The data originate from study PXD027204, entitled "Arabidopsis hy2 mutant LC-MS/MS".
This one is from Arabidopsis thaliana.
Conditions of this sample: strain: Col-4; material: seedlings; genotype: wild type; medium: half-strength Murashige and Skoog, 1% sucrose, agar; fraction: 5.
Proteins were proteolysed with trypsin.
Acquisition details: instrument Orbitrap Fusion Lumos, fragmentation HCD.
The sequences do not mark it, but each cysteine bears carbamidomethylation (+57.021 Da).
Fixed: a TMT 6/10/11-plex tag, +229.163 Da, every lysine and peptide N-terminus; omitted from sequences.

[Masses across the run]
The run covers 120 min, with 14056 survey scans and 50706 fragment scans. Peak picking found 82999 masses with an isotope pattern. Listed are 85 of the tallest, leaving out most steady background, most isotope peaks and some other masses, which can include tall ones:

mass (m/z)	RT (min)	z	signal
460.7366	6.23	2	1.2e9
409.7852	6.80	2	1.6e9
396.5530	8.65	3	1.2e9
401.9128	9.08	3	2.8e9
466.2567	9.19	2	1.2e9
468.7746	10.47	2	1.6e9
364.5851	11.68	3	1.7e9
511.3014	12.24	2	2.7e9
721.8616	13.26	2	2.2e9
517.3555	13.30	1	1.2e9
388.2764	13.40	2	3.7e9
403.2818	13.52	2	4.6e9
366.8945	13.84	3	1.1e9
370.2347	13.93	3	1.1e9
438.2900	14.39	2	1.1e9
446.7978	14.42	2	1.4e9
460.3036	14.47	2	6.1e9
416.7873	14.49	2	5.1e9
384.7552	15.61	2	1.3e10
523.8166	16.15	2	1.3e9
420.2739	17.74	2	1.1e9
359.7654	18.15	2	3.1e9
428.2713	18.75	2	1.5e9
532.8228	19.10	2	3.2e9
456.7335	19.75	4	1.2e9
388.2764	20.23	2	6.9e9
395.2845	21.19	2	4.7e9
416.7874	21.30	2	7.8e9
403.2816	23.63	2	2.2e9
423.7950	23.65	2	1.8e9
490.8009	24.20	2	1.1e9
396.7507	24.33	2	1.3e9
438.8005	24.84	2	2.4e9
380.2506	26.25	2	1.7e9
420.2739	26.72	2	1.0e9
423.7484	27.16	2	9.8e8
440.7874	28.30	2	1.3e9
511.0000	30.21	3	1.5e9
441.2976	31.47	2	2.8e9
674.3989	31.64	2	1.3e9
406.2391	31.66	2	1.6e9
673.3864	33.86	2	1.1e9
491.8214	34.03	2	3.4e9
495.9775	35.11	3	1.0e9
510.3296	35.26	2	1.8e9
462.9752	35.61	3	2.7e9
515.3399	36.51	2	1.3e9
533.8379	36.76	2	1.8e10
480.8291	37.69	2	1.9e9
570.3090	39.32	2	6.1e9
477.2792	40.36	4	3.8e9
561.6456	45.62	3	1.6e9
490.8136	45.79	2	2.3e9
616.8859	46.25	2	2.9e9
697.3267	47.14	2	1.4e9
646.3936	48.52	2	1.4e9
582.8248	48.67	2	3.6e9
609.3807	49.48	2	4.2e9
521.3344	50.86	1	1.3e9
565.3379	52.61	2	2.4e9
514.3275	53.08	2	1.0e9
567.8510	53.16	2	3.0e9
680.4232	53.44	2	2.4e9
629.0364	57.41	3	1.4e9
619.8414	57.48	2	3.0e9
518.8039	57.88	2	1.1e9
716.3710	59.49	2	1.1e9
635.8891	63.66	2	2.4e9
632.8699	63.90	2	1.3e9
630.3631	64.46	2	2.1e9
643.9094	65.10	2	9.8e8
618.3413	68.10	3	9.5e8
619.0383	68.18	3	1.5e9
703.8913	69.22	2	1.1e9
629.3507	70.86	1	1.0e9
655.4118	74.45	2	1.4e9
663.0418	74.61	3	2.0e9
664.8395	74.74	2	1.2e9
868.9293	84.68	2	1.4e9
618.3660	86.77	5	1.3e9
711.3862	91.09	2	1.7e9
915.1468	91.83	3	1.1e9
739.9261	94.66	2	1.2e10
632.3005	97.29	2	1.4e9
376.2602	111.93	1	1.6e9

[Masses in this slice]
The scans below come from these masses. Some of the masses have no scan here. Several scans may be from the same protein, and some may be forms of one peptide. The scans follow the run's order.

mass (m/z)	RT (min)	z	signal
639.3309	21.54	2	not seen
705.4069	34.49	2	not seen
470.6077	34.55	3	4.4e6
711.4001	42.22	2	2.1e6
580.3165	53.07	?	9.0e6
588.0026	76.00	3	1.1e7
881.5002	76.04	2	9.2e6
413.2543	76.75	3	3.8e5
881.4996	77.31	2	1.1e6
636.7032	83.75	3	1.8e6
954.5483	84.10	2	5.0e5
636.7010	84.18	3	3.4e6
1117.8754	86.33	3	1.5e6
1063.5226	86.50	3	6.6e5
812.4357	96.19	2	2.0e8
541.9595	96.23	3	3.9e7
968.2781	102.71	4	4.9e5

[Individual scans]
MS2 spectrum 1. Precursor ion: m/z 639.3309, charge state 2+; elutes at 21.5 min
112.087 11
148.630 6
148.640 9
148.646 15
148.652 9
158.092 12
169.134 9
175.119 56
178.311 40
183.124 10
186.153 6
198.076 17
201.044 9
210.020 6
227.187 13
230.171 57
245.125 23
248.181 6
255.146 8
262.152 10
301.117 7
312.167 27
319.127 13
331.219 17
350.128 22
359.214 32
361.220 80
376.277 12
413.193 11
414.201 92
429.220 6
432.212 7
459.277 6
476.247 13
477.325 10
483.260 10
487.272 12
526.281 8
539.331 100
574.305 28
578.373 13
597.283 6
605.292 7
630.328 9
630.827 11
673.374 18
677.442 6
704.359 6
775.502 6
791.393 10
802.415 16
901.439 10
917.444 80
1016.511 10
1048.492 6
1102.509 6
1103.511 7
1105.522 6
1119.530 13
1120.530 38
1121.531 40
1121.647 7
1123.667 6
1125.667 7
Ions assigned: [(112.087, "imm(R-NH3)"), (158.092, "y1-NH3"), (175.119, "y1"), (230.171, "whole tag"), (245.125, "y2-NH3"), (262.152, "y2"), (331.219, "a1"), (359.214, "b1"), (361.220, "y3"), (459.277, "a2"), (476.247, "y4"), (487.272, "b2"), (574.305, "b3"), (605.292, "y5"), (630.328, "parent-H2O++"), (630.827, "parent-H2O++ M+1"), (673.374, "b4"), (704.359, "y6"), (791.393, "y7"), (802.415, "b5"), (901.439, "y8-H2O"), (917.444, "b6"), (1016.511, "b7")]
Likeliest peptide: EQSVEDVSR (99%)
From: hypothetical protein (AT9943_LOCUS19509, A0A7G2F8U3)

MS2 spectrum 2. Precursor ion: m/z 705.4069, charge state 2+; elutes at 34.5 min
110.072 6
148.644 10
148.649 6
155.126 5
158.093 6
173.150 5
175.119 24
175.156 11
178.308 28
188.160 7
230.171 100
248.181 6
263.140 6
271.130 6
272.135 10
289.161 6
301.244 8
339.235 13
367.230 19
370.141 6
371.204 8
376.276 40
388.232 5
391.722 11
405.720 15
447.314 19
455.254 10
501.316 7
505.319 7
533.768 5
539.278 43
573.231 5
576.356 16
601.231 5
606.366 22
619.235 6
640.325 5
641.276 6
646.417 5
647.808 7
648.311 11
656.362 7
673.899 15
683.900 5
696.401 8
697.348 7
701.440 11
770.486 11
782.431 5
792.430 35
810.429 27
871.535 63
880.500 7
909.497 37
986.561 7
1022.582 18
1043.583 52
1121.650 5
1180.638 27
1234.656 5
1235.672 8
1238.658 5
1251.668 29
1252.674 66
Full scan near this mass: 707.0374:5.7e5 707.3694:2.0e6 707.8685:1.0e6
Ions assigned: [(110.072, "imm(H)"), (158.093, "y1-NH3"), (175.119, "y1"), (230.171, "whole tag"), (272.135, "y3-NH3"), (289.161, "y3"), (339.235, "a1"), (367.230, "b1"), (371.204, "y4-NH3"), (388.232, "y4"), (405.720, "b6++"), (455.254, "b7++"), (501.316, "y5"), (539.278, "b3"), (640.325, "b4"), (696.401, "parent-H2O++"), (697.348, "b5"), (770.486, "y8"), (782.431, "a6"), (810.429, "b6"), (871.535, "y9"), (909.497, "b7"), (986.561, "y10"), (1022.582, "b8"), (1043.583, "y11"), (1121.650, "b9")]
Likeliest peptide: HGDTGLVIVGGR (99%)
From: hypothetical protein (AT9943_LOCUS13300, A0A7G2ESW9)

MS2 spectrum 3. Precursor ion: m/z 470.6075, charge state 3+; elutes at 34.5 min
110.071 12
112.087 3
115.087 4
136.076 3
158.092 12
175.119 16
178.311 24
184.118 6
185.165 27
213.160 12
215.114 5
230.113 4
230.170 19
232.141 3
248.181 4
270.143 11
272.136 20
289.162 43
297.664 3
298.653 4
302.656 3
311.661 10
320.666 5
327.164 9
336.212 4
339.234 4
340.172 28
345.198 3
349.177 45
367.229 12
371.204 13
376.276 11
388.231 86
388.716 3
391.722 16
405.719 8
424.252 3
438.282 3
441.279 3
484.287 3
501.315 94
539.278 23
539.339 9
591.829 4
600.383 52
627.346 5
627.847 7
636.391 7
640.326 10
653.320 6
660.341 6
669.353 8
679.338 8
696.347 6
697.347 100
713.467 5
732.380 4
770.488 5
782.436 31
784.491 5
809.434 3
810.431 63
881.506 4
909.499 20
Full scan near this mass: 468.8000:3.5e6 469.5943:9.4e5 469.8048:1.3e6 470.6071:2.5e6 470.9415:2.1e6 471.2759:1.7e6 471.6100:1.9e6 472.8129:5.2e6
Same neutral mass as scan 2, at another charge and at about the same time. Shared peaks include that scan's b6, b6++, b7, y1, y3, y4, y5 and y8.
Ions assigned: [(110.071, "imm(H)"), (112.087, "imm(R-NH3)"), (158.092, "y1-NH3"), (175.119, "y1"), (184.118, "b1++"), (185.165, "internal LV-CO"), (213.160, "internal LV"), (215.114, "y2-NH3"), (230.170, "whole tag"), (232.141, "y2"), (270.143, "b3++"), (272.136, "y3-NH3"), (289.162, "y3"), (311.661, "b4-H2O++"), (320.666, "b4++"), (339.234, "a1"), (340.172, "b5-H2O++"), (349.177, "b5++"), (367.229, "b1"), (371.204, "y4-NH3"), (388.231, "y4"), (405.719, "b6++"), (424.252, "b2"), (484.287, "y5-NH3"), (501.315, "y5"), (539.278, "b3"), (600.383, "y6"), (640.326, "b4"), (669.353, "a5"), (679.338, "b5-H2O"), (697.347, "b5"), (713.467, "y7"), (770.488, "y8"), (782.436, "a6"), (810.431, "b6"), (881.506, "a7"), (909.499, "b7")]
Likeliest peptide: HGDTGLVIVGGR (99%)
From: hypothetical protein (AT9943_LOCUS13300, A0A7G2ESW9)

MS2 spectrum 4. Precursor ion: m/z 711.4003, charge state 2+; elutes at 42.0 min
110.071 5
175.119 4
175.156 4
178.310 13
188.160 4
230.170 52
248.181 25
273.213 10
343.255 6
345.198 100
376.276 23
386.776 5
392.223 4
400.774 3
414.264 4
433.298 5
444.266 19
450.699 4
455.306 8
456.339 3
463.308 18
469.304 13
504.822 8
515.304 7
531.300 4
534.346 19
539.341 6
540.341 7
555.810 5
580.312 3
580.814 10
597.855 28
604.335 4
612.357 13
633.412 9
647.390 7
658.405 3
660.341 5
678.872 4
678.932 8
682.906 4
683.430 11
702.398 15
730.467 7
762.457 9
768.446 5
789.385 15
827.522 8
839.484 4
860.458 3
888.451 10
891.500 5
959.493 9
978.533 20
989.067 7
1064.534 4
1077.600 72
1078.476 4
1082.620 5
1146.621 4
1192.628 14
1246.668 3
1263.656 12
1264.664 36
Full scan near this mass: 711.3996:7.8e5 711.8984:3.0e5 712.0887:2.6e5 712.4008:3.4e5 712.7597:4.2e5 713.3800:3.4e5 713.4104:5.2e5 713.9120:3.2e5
Ions assigned: [(230.170, "whole tag"), (345.198, "b1"), (376.276, "y1"), (444.266, "b2"), (463.308, "y2"), (531.300, "b3"), (534.346, "y3"), (633.412, "y4"), (660.341, "b4"), (702.398, "parent-H2O++"), (762.457, "y5"), (789.385, "b5"), (860.458, "a6"), (888.451, "b6"), (891.500, "y6"), (959.493, "b7"), (978.533, "y7"), (1077.600, "y8")]
Likeliest peptide: N(deam)VSEEVASK (99%)
From: Triosephosphate isomerase, chloroplastic (TIM, Q9SKP6)

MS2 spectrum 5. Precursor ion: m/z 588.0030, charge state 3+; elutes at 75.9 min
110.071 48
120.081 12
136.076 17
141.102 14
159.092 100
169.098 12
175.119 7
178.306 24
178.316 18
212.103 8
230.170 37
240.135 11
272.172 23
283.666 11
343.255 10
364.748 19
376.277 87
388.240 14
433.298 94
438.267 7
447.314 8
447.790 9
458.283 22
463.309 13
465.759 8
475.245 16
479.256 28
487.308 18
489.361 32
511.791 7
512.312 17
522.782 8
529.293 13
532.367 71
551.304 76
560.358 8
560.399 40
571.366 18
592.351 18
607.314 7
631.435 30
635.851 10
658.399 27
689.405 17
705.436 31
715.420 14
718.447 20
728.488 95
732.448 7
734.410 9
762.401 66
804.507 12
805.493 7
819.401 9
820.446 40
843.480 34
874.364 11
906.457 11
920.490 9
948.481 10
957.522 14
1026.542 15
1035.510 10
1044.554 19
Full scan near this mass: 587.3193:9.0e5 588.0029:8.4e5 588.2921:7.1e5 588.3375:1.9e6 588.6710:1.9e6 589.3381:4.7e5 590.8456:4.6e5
Ions assigned: [(159.092, "imm(W)"), (230.170, "whole tag"), (343.255, "b1"), (376.277, "y1"), (433.298, "y2"), (458.283, "b2"), (532.367, "y3"), (571.366, "b3"), (658.399, "b4"), (715.420, "b5"), (718.447, "y4"), (843.480, "b6"), (957.522, "b7"), (1026.542, "b8-H2O"), (1044.554, "b8")]
Likeliest peptide: IDISGQNSWVGK (99%)
From: Triosephosphate isomerase, chloroplastic (TIM, Q9SKP6)
Further peaks fit a co-eluting peptide: SAYPNWSPAAIK (3+, m/z 588.34): b2 388.240, y2 489.361, b3 551.304, y3 560.399, y4 631.435, y5 728.488, b5 762.401, b6 948.481, b7 1035.510

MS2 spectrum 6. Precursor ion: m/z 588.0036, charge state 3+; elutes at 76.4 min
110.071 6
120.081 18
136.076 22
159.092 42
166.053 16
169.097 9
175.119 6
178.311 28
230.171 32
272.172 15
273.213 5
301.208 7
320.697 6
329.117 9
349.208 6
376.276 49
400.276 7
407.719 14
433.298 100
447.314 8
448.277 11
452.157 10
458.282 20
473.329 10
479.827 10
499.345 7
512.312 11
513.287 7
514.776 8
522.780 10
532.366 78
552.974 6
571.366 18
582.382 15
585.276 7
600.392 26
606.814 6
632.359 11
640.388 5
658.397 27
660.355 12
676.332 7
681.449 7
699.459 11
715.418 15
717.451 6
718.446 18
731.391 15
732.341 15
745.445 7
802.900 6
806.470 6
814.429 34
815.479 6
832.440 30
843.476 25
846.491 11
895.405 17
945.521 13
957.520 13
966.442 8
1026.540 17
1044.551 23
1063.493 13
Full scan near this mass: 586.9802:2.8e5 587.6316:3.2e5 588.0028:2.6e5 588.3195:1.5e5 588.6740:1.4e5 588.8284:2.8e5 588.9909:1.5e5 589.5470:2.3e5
Same precursor as scan 5. Recurring here: scan 5's b5, b6, b7, b8, y1, y2, y3 and y4.
Ions assigned: [(159.092, "imm(W)"), (230.171, "whole tag"), (376.276, "y1"), (433.298, "y2"), (458.282, "b2"), (532.366, "y3"), (571.366, "b3"), (640.388, "b4-H2O"), (658.397, "b4"), (715.418, "b5"), (718.446, "y4"), (815.479, "a6"), (843.476, "b6"), (957.520, "b7"), (1026.540, "b8-H2O"), (1044.551, "b8")]
Likeliest peptide: IDISGQNSWVGK (99%)
From: Triosephosphate isomerase, chloroplastic (TIM, Q9SKP6)

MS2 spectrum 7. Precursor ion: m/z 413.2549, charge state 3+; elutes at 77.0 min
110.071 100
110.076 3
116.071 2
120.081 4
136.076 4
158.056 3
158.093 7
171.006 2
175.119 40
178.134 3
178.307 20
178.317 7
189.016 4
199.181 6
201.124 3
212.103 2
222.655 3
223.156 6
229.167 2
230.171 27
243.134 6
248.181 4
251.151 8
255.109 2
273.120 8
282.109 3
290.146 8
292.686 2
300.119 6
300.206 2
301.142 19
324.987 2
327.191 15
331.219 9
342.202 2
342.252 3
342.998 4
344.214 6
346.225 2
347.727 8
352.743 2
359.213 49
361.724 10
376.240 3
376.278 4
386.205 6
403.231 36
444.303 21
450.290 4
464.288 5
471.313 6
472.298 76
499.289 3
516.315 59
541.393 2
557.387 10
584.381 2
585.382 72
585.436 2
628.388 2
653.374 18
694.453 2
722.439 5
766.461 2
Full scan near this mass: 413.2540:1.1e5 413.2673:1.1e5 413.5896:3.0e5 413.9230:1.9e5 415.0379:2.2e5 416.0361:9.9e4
Ions assigned: [(110.071, "imm(H)"), (158.093, "y1-NH3"), (175.119, "y1"), (223.156, "internal LH-CO"), (230.171, "whole tag"), (251.151, "internal LH"), (273.120, "y2-NH3"), (290.146, "y2"), (327.191, "y5++"), (331.219, "a1"), (342.202, "internal LLD"), (359.213, "b1"), (361.724, "b4++"), (386.205, "y3-NH3"), (403.231, "y3"), (444.303, "a2"), (472.298, "b2"), (499.289, "y4-NH3"), (516.315, "y4"), (557.387, "a3"), (585.382, "b3"), (653.374, "y5"), (722.439, "b4"), (766.461, "y6")]
Likeliest peptide: EILHLLDR (99%)
From: Smr domain-containing protein (AN1_LOCUS5513, A0A654EMT5)

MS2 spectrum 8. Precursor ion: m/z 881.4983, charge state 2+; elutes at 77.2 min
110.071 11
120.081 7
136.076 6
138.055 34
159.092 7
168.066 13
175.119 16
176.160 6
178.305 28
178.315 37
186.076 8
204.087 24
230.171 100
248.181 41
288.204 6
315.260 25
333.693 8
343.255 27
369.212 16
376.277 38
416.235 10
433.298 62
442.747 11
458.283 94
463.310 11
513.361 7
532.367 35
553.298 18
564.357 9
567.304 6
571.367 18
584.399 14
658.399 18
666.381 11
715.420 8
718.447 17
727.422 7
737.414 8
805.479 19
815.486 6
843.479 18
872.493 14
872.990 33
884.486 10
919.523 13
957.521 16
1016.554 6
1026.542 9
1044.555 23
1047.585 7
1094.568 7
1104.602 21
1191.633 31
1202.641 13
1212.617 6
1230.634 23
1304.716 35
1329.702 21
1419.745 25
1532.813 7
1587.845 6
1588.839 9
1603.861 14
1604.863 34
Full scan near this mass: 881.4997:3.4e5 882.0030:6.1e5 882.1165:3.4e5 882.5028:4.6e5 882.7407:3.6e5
The same neutral mass as scan 5, at another charge. The peaks in common include scan 5's b5, b6, b7, b8, y1, y2, y3 and y4.
Ions assigned: [(159.092, "imm(W)"), (230.171, "whole tag"), (315.260, "a1"), (343.255, "b1"), (376.277, "y1"), (433.298, "y2"), (458.283, "b2"), (532.367, "y3"), (571.367, "b3"), (658.399, "b4"), (715.420, "b5"), (718.447, "y4"), (805.479, "y5"), (815.486, "a6"), (843.479, "b6"), (872.493, "parent-H2O++"), (872.990, "parent-NH3++"), (919.523, "y6"), (957.521, "b7"), (1016.554, "a8"), (1026.542, "b8-H2O"), (1044.555, "b8"), (1047.585, "y7"), (1104.602, "y8"), (1191.633, "y9"), (1202.641, "a9"), (1212.617, "b9-H2O"), (1230.634, "b9"), (1304.716, "y10"), (1329.702, "b10"), (1419.745, "y11")]
Likeliest peptide: IDISGQNSWVGK (99%)
From: Triosephosphate isomerase, chloroplastic (TIM, Q9SKP6)

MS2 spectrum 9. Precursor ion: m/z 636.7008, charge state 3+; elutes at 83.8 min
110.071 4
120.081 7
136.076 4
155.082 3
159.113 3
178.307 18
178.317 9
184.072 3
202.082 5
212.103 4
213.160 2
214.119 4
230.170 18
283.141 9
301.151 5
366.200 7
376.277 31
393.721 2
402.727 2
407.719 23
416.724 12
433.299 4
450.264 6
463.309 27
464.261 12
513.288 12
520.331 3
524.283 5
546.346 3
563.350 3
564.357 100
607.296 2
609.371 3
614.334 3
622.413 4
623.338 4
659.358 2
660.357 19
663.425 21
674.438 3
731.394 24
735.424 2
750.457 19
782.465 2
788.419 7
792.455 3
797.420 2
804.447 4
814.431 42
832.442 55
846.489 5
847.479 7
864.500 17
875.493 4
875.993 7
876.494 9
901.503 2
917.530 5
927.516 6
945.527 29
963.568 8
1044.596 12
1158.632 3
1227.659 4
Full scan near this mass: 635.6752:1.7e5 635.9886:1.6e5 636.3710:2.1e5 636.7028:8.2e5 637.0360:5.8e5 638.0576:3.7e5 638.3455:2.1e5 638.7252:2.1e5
Ions assigned: [(120.081, "imm(F)"), (184.072, "internal NS-H2O"), (202.082, "internal NS"), (213.160, "internal IV"), (214.119, "internal VN"), (230.170, "whole tag"), (283.141, "internal VNS-H2O"), (301.151, "internal VNS"), (376.277, "y1"), (463.309, "y2"), (513.288, "b3"), (546.346, "y3-H2O"), (564.357, "y3"), (660.357, "b4"), (663.425, "y4"), (731.394, "b5"), (750.457, "y5"), (804.447, "a6"), (814.431, "b6-H2O"), (832.442, "b6"), (846.489, "y6-H2O"), (847.479, "y6-NH3"), (864.500, "y6"), (917.530, "a7"), (927.516, "b7-H2O"), (945.527, "b7"), (963.568, "y7"), (1044.596, "b8"), (1158.632, "b9"), (1227.659, "b10-H2O")]
Likeliest peptide: GPEFATIVNSVTSK (99%)
From: Triosephosphate isomerase, chloroplastic (TIM, Q9SKP6)

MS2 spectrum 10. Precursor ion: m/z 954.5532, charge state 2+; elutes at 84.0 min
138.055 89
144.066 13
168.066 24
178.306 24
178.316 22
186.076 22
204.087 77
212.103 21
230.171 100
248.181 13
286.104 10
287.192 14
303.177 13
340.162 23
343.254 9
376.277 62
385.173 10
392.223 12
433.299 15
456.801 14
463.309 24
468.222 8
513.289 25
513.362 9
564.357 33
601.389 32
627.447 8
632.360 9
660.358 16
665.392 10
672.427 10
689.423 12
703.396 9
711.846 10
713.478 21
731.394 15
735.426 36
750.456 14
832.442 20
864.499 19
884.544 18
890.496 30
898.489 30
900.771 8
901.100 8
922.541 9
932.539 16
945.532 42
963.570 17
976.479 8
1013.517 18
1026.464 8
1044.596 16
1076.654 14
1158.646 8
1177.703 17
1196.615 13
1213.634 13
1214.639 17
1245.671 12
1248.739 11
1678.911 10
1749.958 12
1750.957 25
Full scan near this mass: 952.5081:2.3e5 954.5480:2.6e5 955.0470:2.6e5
Same neutral mass as scan 9, in a different charge state and at about the same time. The peaks in common include that scan's b8, b9, y1, y2, y3, y5, y6 and y7.
Ions assigned: [(230.171, "whole tag"), (287.192, "b1"), (376.277, "y1"), (463.309, "y2"), (513.289, "b3"), (564.357, "y3"), (632.360, "a4"), (660.358, "b4"), (703.396, "a5"), (731.394, "b5"), (750.456, "y5"), (832.442, "b6"), (864.499, "y6"), (945.532, "b7"), (963.570, "y7"), (1044.596, "b8"), (1076.654, "y8"), (1158.646, "b9"), (1177.703, "y9"), (1245.671, "b10"), (1248.739, "y10")]
Likeliest peptide: GPEFATIVNSVTSK (90%)
From: Triosephosphate isomerase, chloroplastic (TIM, Q9SKP6)

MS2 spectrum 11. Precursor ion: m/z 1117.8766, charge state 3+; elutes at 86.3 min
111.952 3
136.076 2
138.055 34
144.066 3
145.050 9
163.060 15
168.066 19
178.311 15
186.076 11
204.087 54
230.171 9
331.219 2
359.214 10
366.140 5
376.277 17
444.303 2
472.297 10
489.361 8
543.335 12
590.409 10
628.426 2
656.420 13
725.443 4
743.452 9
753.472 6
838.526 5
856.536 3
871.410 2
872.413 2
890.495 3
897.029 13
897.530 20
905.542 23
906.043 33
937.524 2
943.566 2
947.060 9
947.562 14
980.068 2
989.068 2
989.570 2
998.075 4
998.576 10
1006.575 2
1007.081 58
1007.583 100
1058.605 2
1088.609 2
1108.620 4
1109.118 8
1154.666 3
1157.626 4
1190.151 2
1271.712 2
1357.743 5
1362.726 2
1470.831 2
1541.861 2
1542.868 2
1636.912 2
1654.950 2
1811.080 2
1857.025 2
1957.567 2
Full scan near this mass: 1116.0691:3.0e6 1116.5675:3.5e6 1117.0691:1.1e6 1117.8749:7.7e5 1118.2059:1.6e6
Ions assigned: [(136.076, "imm(Y)"), (138.055, "HexNAc fragment"), (144.066, "HexNAc fragment"), (168.066, "HexNAc-2H2O"), (186.076, "HexNAc-H2O"), (204.087, "HexNAc"), (230.171, "whole tag"), (331.219, "a1"), (359.214, "b1"), (366.140, "HexHexNAc"), (376.277, "y1"), (444.303, "a2"), (472.297, "b2"), (489.361, "y2"), (543.335, "b3"), (590.409, "y3"), (628.426, "a4"), (656.420, "b4"), (725.443, "b5-H2O"), (743.452, "b5"), (753.472, "y4"), (838.526, "b6-H2O"), (856.536, "b6"), (905.542, "Y0++"), (906.043, "Y0++ M+1"), (937.524, "y6-NH3"), (943.566, "b7"), (1007.081, "Y1++"), (1007.583, "Y1++ M+1"), (1108.620, "Y2++"), (1109.118, "Y2++ M+1"), (1154.666, "y8")]
Likeliest peptide: EIAISISN(HexNAc2Hex7)YTLK as its M+1 isotope (90%)
From: hypothetical protein (AT9943_LOCUS13300, A0A7G2ESW9)

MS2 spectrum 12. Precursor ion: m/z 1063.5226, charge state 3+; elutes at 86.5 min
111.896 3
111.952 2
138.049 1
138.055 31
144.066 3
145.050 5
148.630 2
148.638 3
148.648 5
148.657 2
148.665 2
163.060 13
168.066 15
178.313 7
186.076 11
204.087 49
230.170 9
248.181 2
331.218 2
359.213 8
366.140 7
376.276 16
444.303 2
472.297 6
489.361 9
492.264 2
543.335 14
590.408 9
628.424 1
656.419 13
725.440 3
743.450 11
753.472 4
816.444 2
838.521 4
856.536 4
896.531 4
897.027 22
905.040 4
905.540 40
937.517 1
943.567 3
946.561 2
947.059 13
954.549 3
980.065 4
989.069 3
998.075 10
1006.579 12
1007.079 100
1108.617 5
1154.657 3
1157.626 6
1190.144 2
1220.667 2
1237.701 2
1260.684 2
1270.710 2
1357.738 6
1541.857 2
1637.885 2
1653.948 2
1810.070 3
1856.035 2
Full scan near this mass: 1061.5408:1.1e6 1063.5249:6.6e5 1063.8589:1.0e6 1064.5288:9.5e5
Ions assigned: [(138.055, "HexNAc fragment"), (144.066, "HexNAc fragment"), (168.066, "HexNAc-2H2O"), (186.076, "HexNAc-H2O"), (204.087, "HexNAc"), (230.170, "whole tag"), (331.218, "a1"), (359.213, "b1"), (366.140, "HexHexNAc"), (376.276, "y1"), (444.303, "a2"), (472.297, "b2"), (489.361, "y2"), (543.335, "b3"), (590.408, "y3"), (628.424, "a4"), (656.419, "b4"), (725.440, "b5-H2O"), (743.450, "b5"), (753.472, "y4"), (838.521, "b6-H2O"), (856.536, "b6"), (905.540, "Y0++"), (937.517, "y6-NH3"), (943.567, "b7"), (954.549, "y6"), (1007.079, "Y1++"), (1108.617, "Y2++"), (1154.657, "y8"), (1220.667, "b9"), (1810.070, "Y0")]
Likeliest peptide: EIAISISN(HexNAc2Hex6)YTLK (90%)
From: hypothetical protein (AT9943_LOCUS13300, A0A7G2ESW9)

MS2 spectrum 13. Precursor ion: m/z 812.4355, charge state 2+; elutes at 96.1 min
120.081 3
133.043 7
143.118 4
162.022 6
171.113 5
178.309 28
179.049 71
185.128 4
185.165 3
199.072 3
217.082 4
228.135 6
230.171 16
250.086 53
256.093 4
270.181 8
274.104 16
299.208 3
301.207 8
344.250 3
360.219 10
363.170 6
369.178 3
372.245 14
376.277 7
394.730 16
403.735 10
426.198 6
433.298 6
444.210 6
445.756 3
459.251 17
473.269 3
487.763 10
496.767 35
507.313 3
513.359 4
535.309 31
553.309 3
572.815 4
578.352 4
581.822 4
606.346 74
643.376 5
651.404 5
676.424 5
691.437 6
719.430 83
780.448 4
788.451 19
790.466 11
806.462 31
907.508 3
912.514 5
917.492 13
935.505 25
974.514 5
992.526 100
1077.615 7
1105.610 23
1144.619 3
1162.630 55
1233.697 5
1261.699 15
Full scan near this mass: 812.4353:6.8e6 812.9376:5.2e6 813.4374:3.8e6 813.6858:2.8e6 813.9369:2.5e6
Ions assigned: [(133.043, "imm(C(cam))"), (143.118, "internal GL-CO"), (171.113, "internal GL"), (179.049, "y1"), (185.128, "internal AL"), (199.072, "internal SE-H2O"), (217.082, "internal SE"), (228.135, "internal GLG"), (230.171, "whole tag"), (250.086, "y2"), (256.093, "internal SEG-H2O"), (270.181, "internal LGV"), (274.104, "internal SEG"), (301.207, "b1"), (344.250, "a2"), (363.170, "y3"), (372.245, "b2"), (507.313, "a3"), (535.309, "b3"), (578.352, "a4"), (606.346, "b4"), (691.437, "a5"), (719.430, "b5"), (788.451, "b6-H2O"), (806.462, "b6"), (907.508, "a7"), (917.492, "b7-H2O"), (935.505, "b7"), (974.514, "b8-H2O"), (992.526, "b8"), (1077.615, "a9"), (1105.610, "b9"), (1144.619, "b10-H2O"), (1162.630, "b10"), (1233.697, "a11"), (1261.699, "b11")]
Likeliest peptide: AAYALSEGLGVIAC (99%)
From: Triosephosphate isomerase, chloroplastic (TIM, Q9SKP6)

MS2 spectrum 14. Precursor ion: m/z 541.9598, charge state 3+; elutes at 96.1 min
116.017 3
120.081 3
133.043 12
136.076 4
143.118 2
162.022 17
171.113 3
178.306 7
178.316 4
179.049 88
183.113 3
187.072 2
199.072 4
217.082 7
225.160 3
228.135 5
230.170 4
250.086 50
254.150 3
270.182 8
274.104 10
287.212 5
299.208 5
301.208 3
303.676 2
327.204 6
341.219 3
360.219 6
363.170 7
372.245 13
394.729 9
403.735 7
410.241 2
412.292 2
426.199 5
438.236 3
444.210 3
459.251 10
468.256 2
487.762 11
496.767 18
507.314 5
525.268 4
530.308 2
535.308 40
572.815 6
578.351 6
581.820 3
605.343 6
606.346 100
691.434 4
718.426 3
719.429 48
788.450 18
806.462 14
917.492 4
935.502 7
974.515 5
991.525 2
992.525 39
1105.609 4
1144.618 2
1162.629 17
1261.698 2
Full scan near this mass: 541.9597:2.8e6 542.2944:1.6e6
The same neutral mass as scan 13, at another charge and at about the same time. Shared peaks include that scan's b7, b8, b9, b10, b11, y1, y2 and y3.
Ions assigned: [(133.043, "imm(C(cam))"), (136.076, "imm(Y)"), (143.118, "internal GL-CO"), (171.113, "internal GL"), (179.049, "y1"), (187.072, "internal EG"), (199.072, "internal SE-H2O"), (217.082, "internal SE"), (228.135, "internal GLG"), (230.170, "whole tag"), (250.086, "y2"), (270.182, "internal LGV"), (274.104, "internal SEG"), (301.208, "b1"), (327.204, "internal GLGV"), (341.219, "internal GVIA"), (363.170, "y3"), (372.245, "b2"), (507.314, "a3"), (535.308, "b3"), (578.351, "a4"), (606.346, "b4"), (691.434, "a5"), (719.429, "b5"), (788.450, "b6-H2O"), (806.462, "b6"), (917.492, "b7-H2O"), (935.502, "b7"), (974.515, "b8-H2O"), (992.525, "b8"), (1105.609, "b9"), (1144.618, "b10-H2O"), (1162.629, "b10"), (1261.698, "b11")]
Likeliest peptide: AAYALSEGLGVIAC (99%)
From: Triosephosphate isomerase, chloroplastic (TIM, Q9SKP6)

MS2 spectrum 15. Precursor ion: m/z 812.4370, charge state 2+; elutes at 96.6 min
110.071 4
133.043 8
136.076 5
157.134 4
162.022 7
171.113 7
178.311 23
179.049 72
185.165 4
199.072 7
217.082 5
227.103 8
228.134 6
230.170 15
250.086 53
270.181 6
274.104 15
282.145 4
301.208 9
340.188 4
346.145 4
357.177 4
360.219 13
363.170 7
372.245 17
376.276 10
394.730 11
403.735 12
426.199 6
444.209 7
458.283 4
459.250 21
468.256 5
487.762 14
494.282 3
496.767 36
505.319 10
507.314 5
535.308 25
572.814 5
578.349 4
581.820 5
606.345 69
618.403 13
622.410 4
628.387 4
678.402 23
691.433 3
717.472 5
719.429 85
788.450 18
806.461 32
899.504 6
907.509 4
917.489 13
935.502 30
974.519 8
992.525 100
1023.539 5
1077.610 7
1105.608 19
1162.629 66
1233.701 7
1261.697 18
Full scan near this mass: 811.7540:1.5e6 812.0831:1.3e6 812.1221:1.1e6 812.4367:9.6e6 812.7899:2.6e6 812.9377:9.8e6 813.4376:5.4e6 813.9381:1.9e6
Same neutral mass as scan 14, in a different charge state and at about the same time. Shared peaks include that scan's b7, b8, b9, b10, b11, y1, y2 and y3.
Ions assigned: [(133.043, "imm(C(cam))"), (136.076, "imm(Y)"), (171.113, "internal GL"), (179.049, "y1"), (199.072, "internal SE-H2O"), (217.082, "internal SE"), (228.134, "internal GLG"), (230.170, "whole tag"), (250.086, "y2"), (270.181, "internal LGV"), (274.104, "internal SEG"), (301.208, "b1"), (357.177, "internal EGLG"), (363.170, "y3"), (372.245, "b2"), (507.314, "a3"), (535.308, "b3"), (578.349, "a4"), (606.345, "b4"), (691.433, "a5"), (719.429, "b5"), (788.450, "b6-H2O"), (806.461, "b6"), (907.509, "a7"), (917.489, "b7-H2O"), (935.502, "b7"), (974.519, "b8-H2O"), (992.525, "b8"), (1077.610, "a9"), (1105.608, "b9"), (1162.629, "b10"), (1233.701, "a11"), (1261.697, "b11")]
Likeliest peptide: AAYALSEGLGVIAC (99%)
From: Triosephosphate isomerase, chloroplastic (TIM, Q9SKP6)

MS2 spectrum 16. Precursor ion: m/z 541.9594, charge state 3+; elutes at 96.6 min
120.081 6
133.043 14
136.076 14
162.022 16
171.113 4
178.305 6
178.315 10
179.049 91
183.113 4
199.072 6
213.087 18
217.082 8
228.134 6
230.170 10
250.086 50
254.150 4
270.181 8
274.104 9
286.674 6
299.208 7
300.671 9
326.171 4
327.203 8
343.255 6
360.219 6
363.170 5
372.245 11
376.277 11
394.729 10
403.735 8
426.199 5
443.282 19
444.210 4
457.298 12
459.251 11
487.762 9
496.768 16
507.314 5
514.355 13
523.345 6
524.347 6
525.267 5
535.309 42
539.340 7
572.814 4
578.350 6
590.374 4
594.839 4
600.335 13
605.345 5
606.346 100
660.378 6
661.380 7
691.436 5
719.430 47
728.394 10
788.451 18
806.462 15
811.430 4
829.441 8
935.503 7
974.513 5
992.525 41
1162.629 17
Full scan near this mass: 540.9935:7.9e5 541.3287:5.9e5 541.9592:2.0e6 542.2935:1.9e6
Same neutral mass as scan 13, in a different charge state. Recurring here: scan 13's b5, b6, b7, b8, b10, y1, y2 and y3.
Ions assigned: [(133.043, "imm(C(cam))"), (136.076, "imm(Y)"), (171.113, "internal GL"), (179.049, "y1"), (199.072, "internal SE-H2O"), (217.082, "internal SE"), (228.134, "internal GLG"), (230.170, "whole tag"), (250.086, "y2"), (270.181, "internal LGV"), (274.104, "internal SEG"), (327.203, "internal GLGV"), (363.170, "y3"), (372.245, "b2"), (507.314, "a3"), (535.309, "b3"), (578.350, "a4"), (606.346, "b4"), (691.436, "a5"), (719.430, "b5"), (788.451, "b6-H2O"), (806.462, "b6"), (935.503, "b7"), (974.513, "b8-H2O"), (992.525, "b8"), (1162.629, "b10")]
Likeliest peptide: AAYALSEGLGVIAC (99%)
From: Triosephosphate isomerase, chloroplastic (TIM, Q9SKP6)

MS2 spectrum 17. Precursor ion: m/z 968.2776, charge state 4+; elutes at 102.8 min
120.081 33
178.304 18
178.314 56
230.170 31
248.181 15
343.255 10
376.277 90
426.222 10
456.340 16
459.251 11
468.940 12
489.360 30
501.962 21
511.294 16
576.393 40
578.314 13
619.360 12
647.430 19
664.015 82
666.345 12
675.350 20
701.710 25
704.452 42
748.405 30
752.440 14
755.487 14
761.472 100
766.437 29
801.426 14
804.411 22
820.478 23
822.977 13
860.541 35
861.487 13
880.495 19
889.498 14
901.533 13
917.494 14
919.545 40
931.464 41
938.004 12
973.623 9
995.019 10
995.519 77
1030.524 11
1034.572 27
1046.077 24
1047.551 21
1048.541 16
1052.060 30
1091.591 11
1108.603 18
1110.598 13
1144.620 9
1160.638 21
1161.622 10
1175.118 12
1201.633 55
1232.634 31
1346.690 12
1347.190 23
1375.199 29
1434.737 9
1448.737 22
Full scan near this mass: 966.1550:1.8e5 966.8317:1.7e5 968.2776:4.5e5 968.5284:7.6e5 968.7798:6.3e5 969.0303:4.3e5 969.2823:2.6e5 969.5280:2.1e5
Ions assigned: [(120.081, "imm(F)"), (230.170, "whole tag"), (343.255, "b1"), (376.277, "y1"), (456.340, "b2"), (489.360, "y2"), (576.393, "y3"), (647.430, "y4"), (704.452, "y5"), (761.472, "y6"), (820.478, "b6"), (860.541, "y7"), (901.533, "b7-H2O"), (919.545, "b7"), (973.623, "y8"), (1034.572, "b8"), (1046.077, "b17++"), (1091.591, "b9"), (1110.598, "b18++"), (1175.118, "b19++"), (1232.634, "b20++"), (1346.690, "b22++"), (1347.190, "b22++ M+1"), (1375.199, "b23++"), (1448.737, "b24++")]
Likeliest peptide: IIYGGSVN(deam)GGNSAELAKEEDIDGFLVGGASLK as its M+1 isotope (90%)
From: Triosephosphate isomerase, chloroplastic (TIM, Q9SKP6)

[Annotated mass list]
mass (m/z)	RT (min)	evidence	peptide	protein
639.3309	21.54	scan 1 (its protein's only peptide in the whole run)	EQSVEDVSR	hypothetical protein (A0A7G2F8U3) (rests on one peptide)
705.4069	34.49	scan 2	HGDTGLVIVGGR	hypothetical protein (A0A7G2ESW9)
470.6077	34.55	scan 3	HGDTGLVIVGGR	hypothetical protein (A0A7G2ESW9)
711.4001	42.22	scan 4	N(deam)VSEEVASK	TIM
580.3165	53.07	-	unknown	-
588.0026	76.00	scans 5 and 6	IDISGQNSWVGK	TIM
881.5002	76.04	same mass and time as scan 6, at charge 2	IDISGQNSWVGK	TIM
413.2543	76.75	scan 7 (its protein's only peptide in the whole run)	EILHLLDR	Smr domain-containing protein (A0A654EMT5) (rests on one peptide)
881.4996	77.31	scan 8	IDISGQNSWVGK	TIM
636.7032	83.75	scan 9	GPEFATIVNSVTSK	TIM
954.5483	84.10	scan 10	GPEFATIVNSVTSK	TIM
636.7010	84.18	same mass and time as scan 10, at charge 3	GPEFATIVNSVTSK	TIM
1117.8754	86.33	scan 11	EIAISISN(HexNAc2Hex7)YTLK as its M+1 isotope	hypothetical protein (A0A7G2ESW9)
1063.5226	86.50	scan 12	EIAISISN(HexNAc2Hex6)YTLK	hypothetical protein (A0A7G2ESW9)
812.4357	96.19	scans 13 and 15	AAYALSEGLGVIAC	TIM
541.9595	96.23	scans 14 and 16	AAYALSEGLGVIAC	TIM
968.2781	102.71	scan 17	IIYGGSVN(deam)GGNSAELAKEEDIDGFLVGGASLK as its M+1 isotope	TIM

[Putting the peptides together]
- Scans 2, 3, 11 and 12: 2 peptides of hypothetical protein (AT9943_LOCUS13300, A0A7G2ESW9). These scans cover residues 170-193 of its 699 residues.
- Scans 4, 5, 6, 8, 9, 10, 13, 14, 15, 16 and 17: 5 peptides of Triosephosphate isomerase, chloroplastic (TIM, Q9SKP6). These scans cover residues 119-130, 173-186, 255-263 and 266-311 of its 315 residues.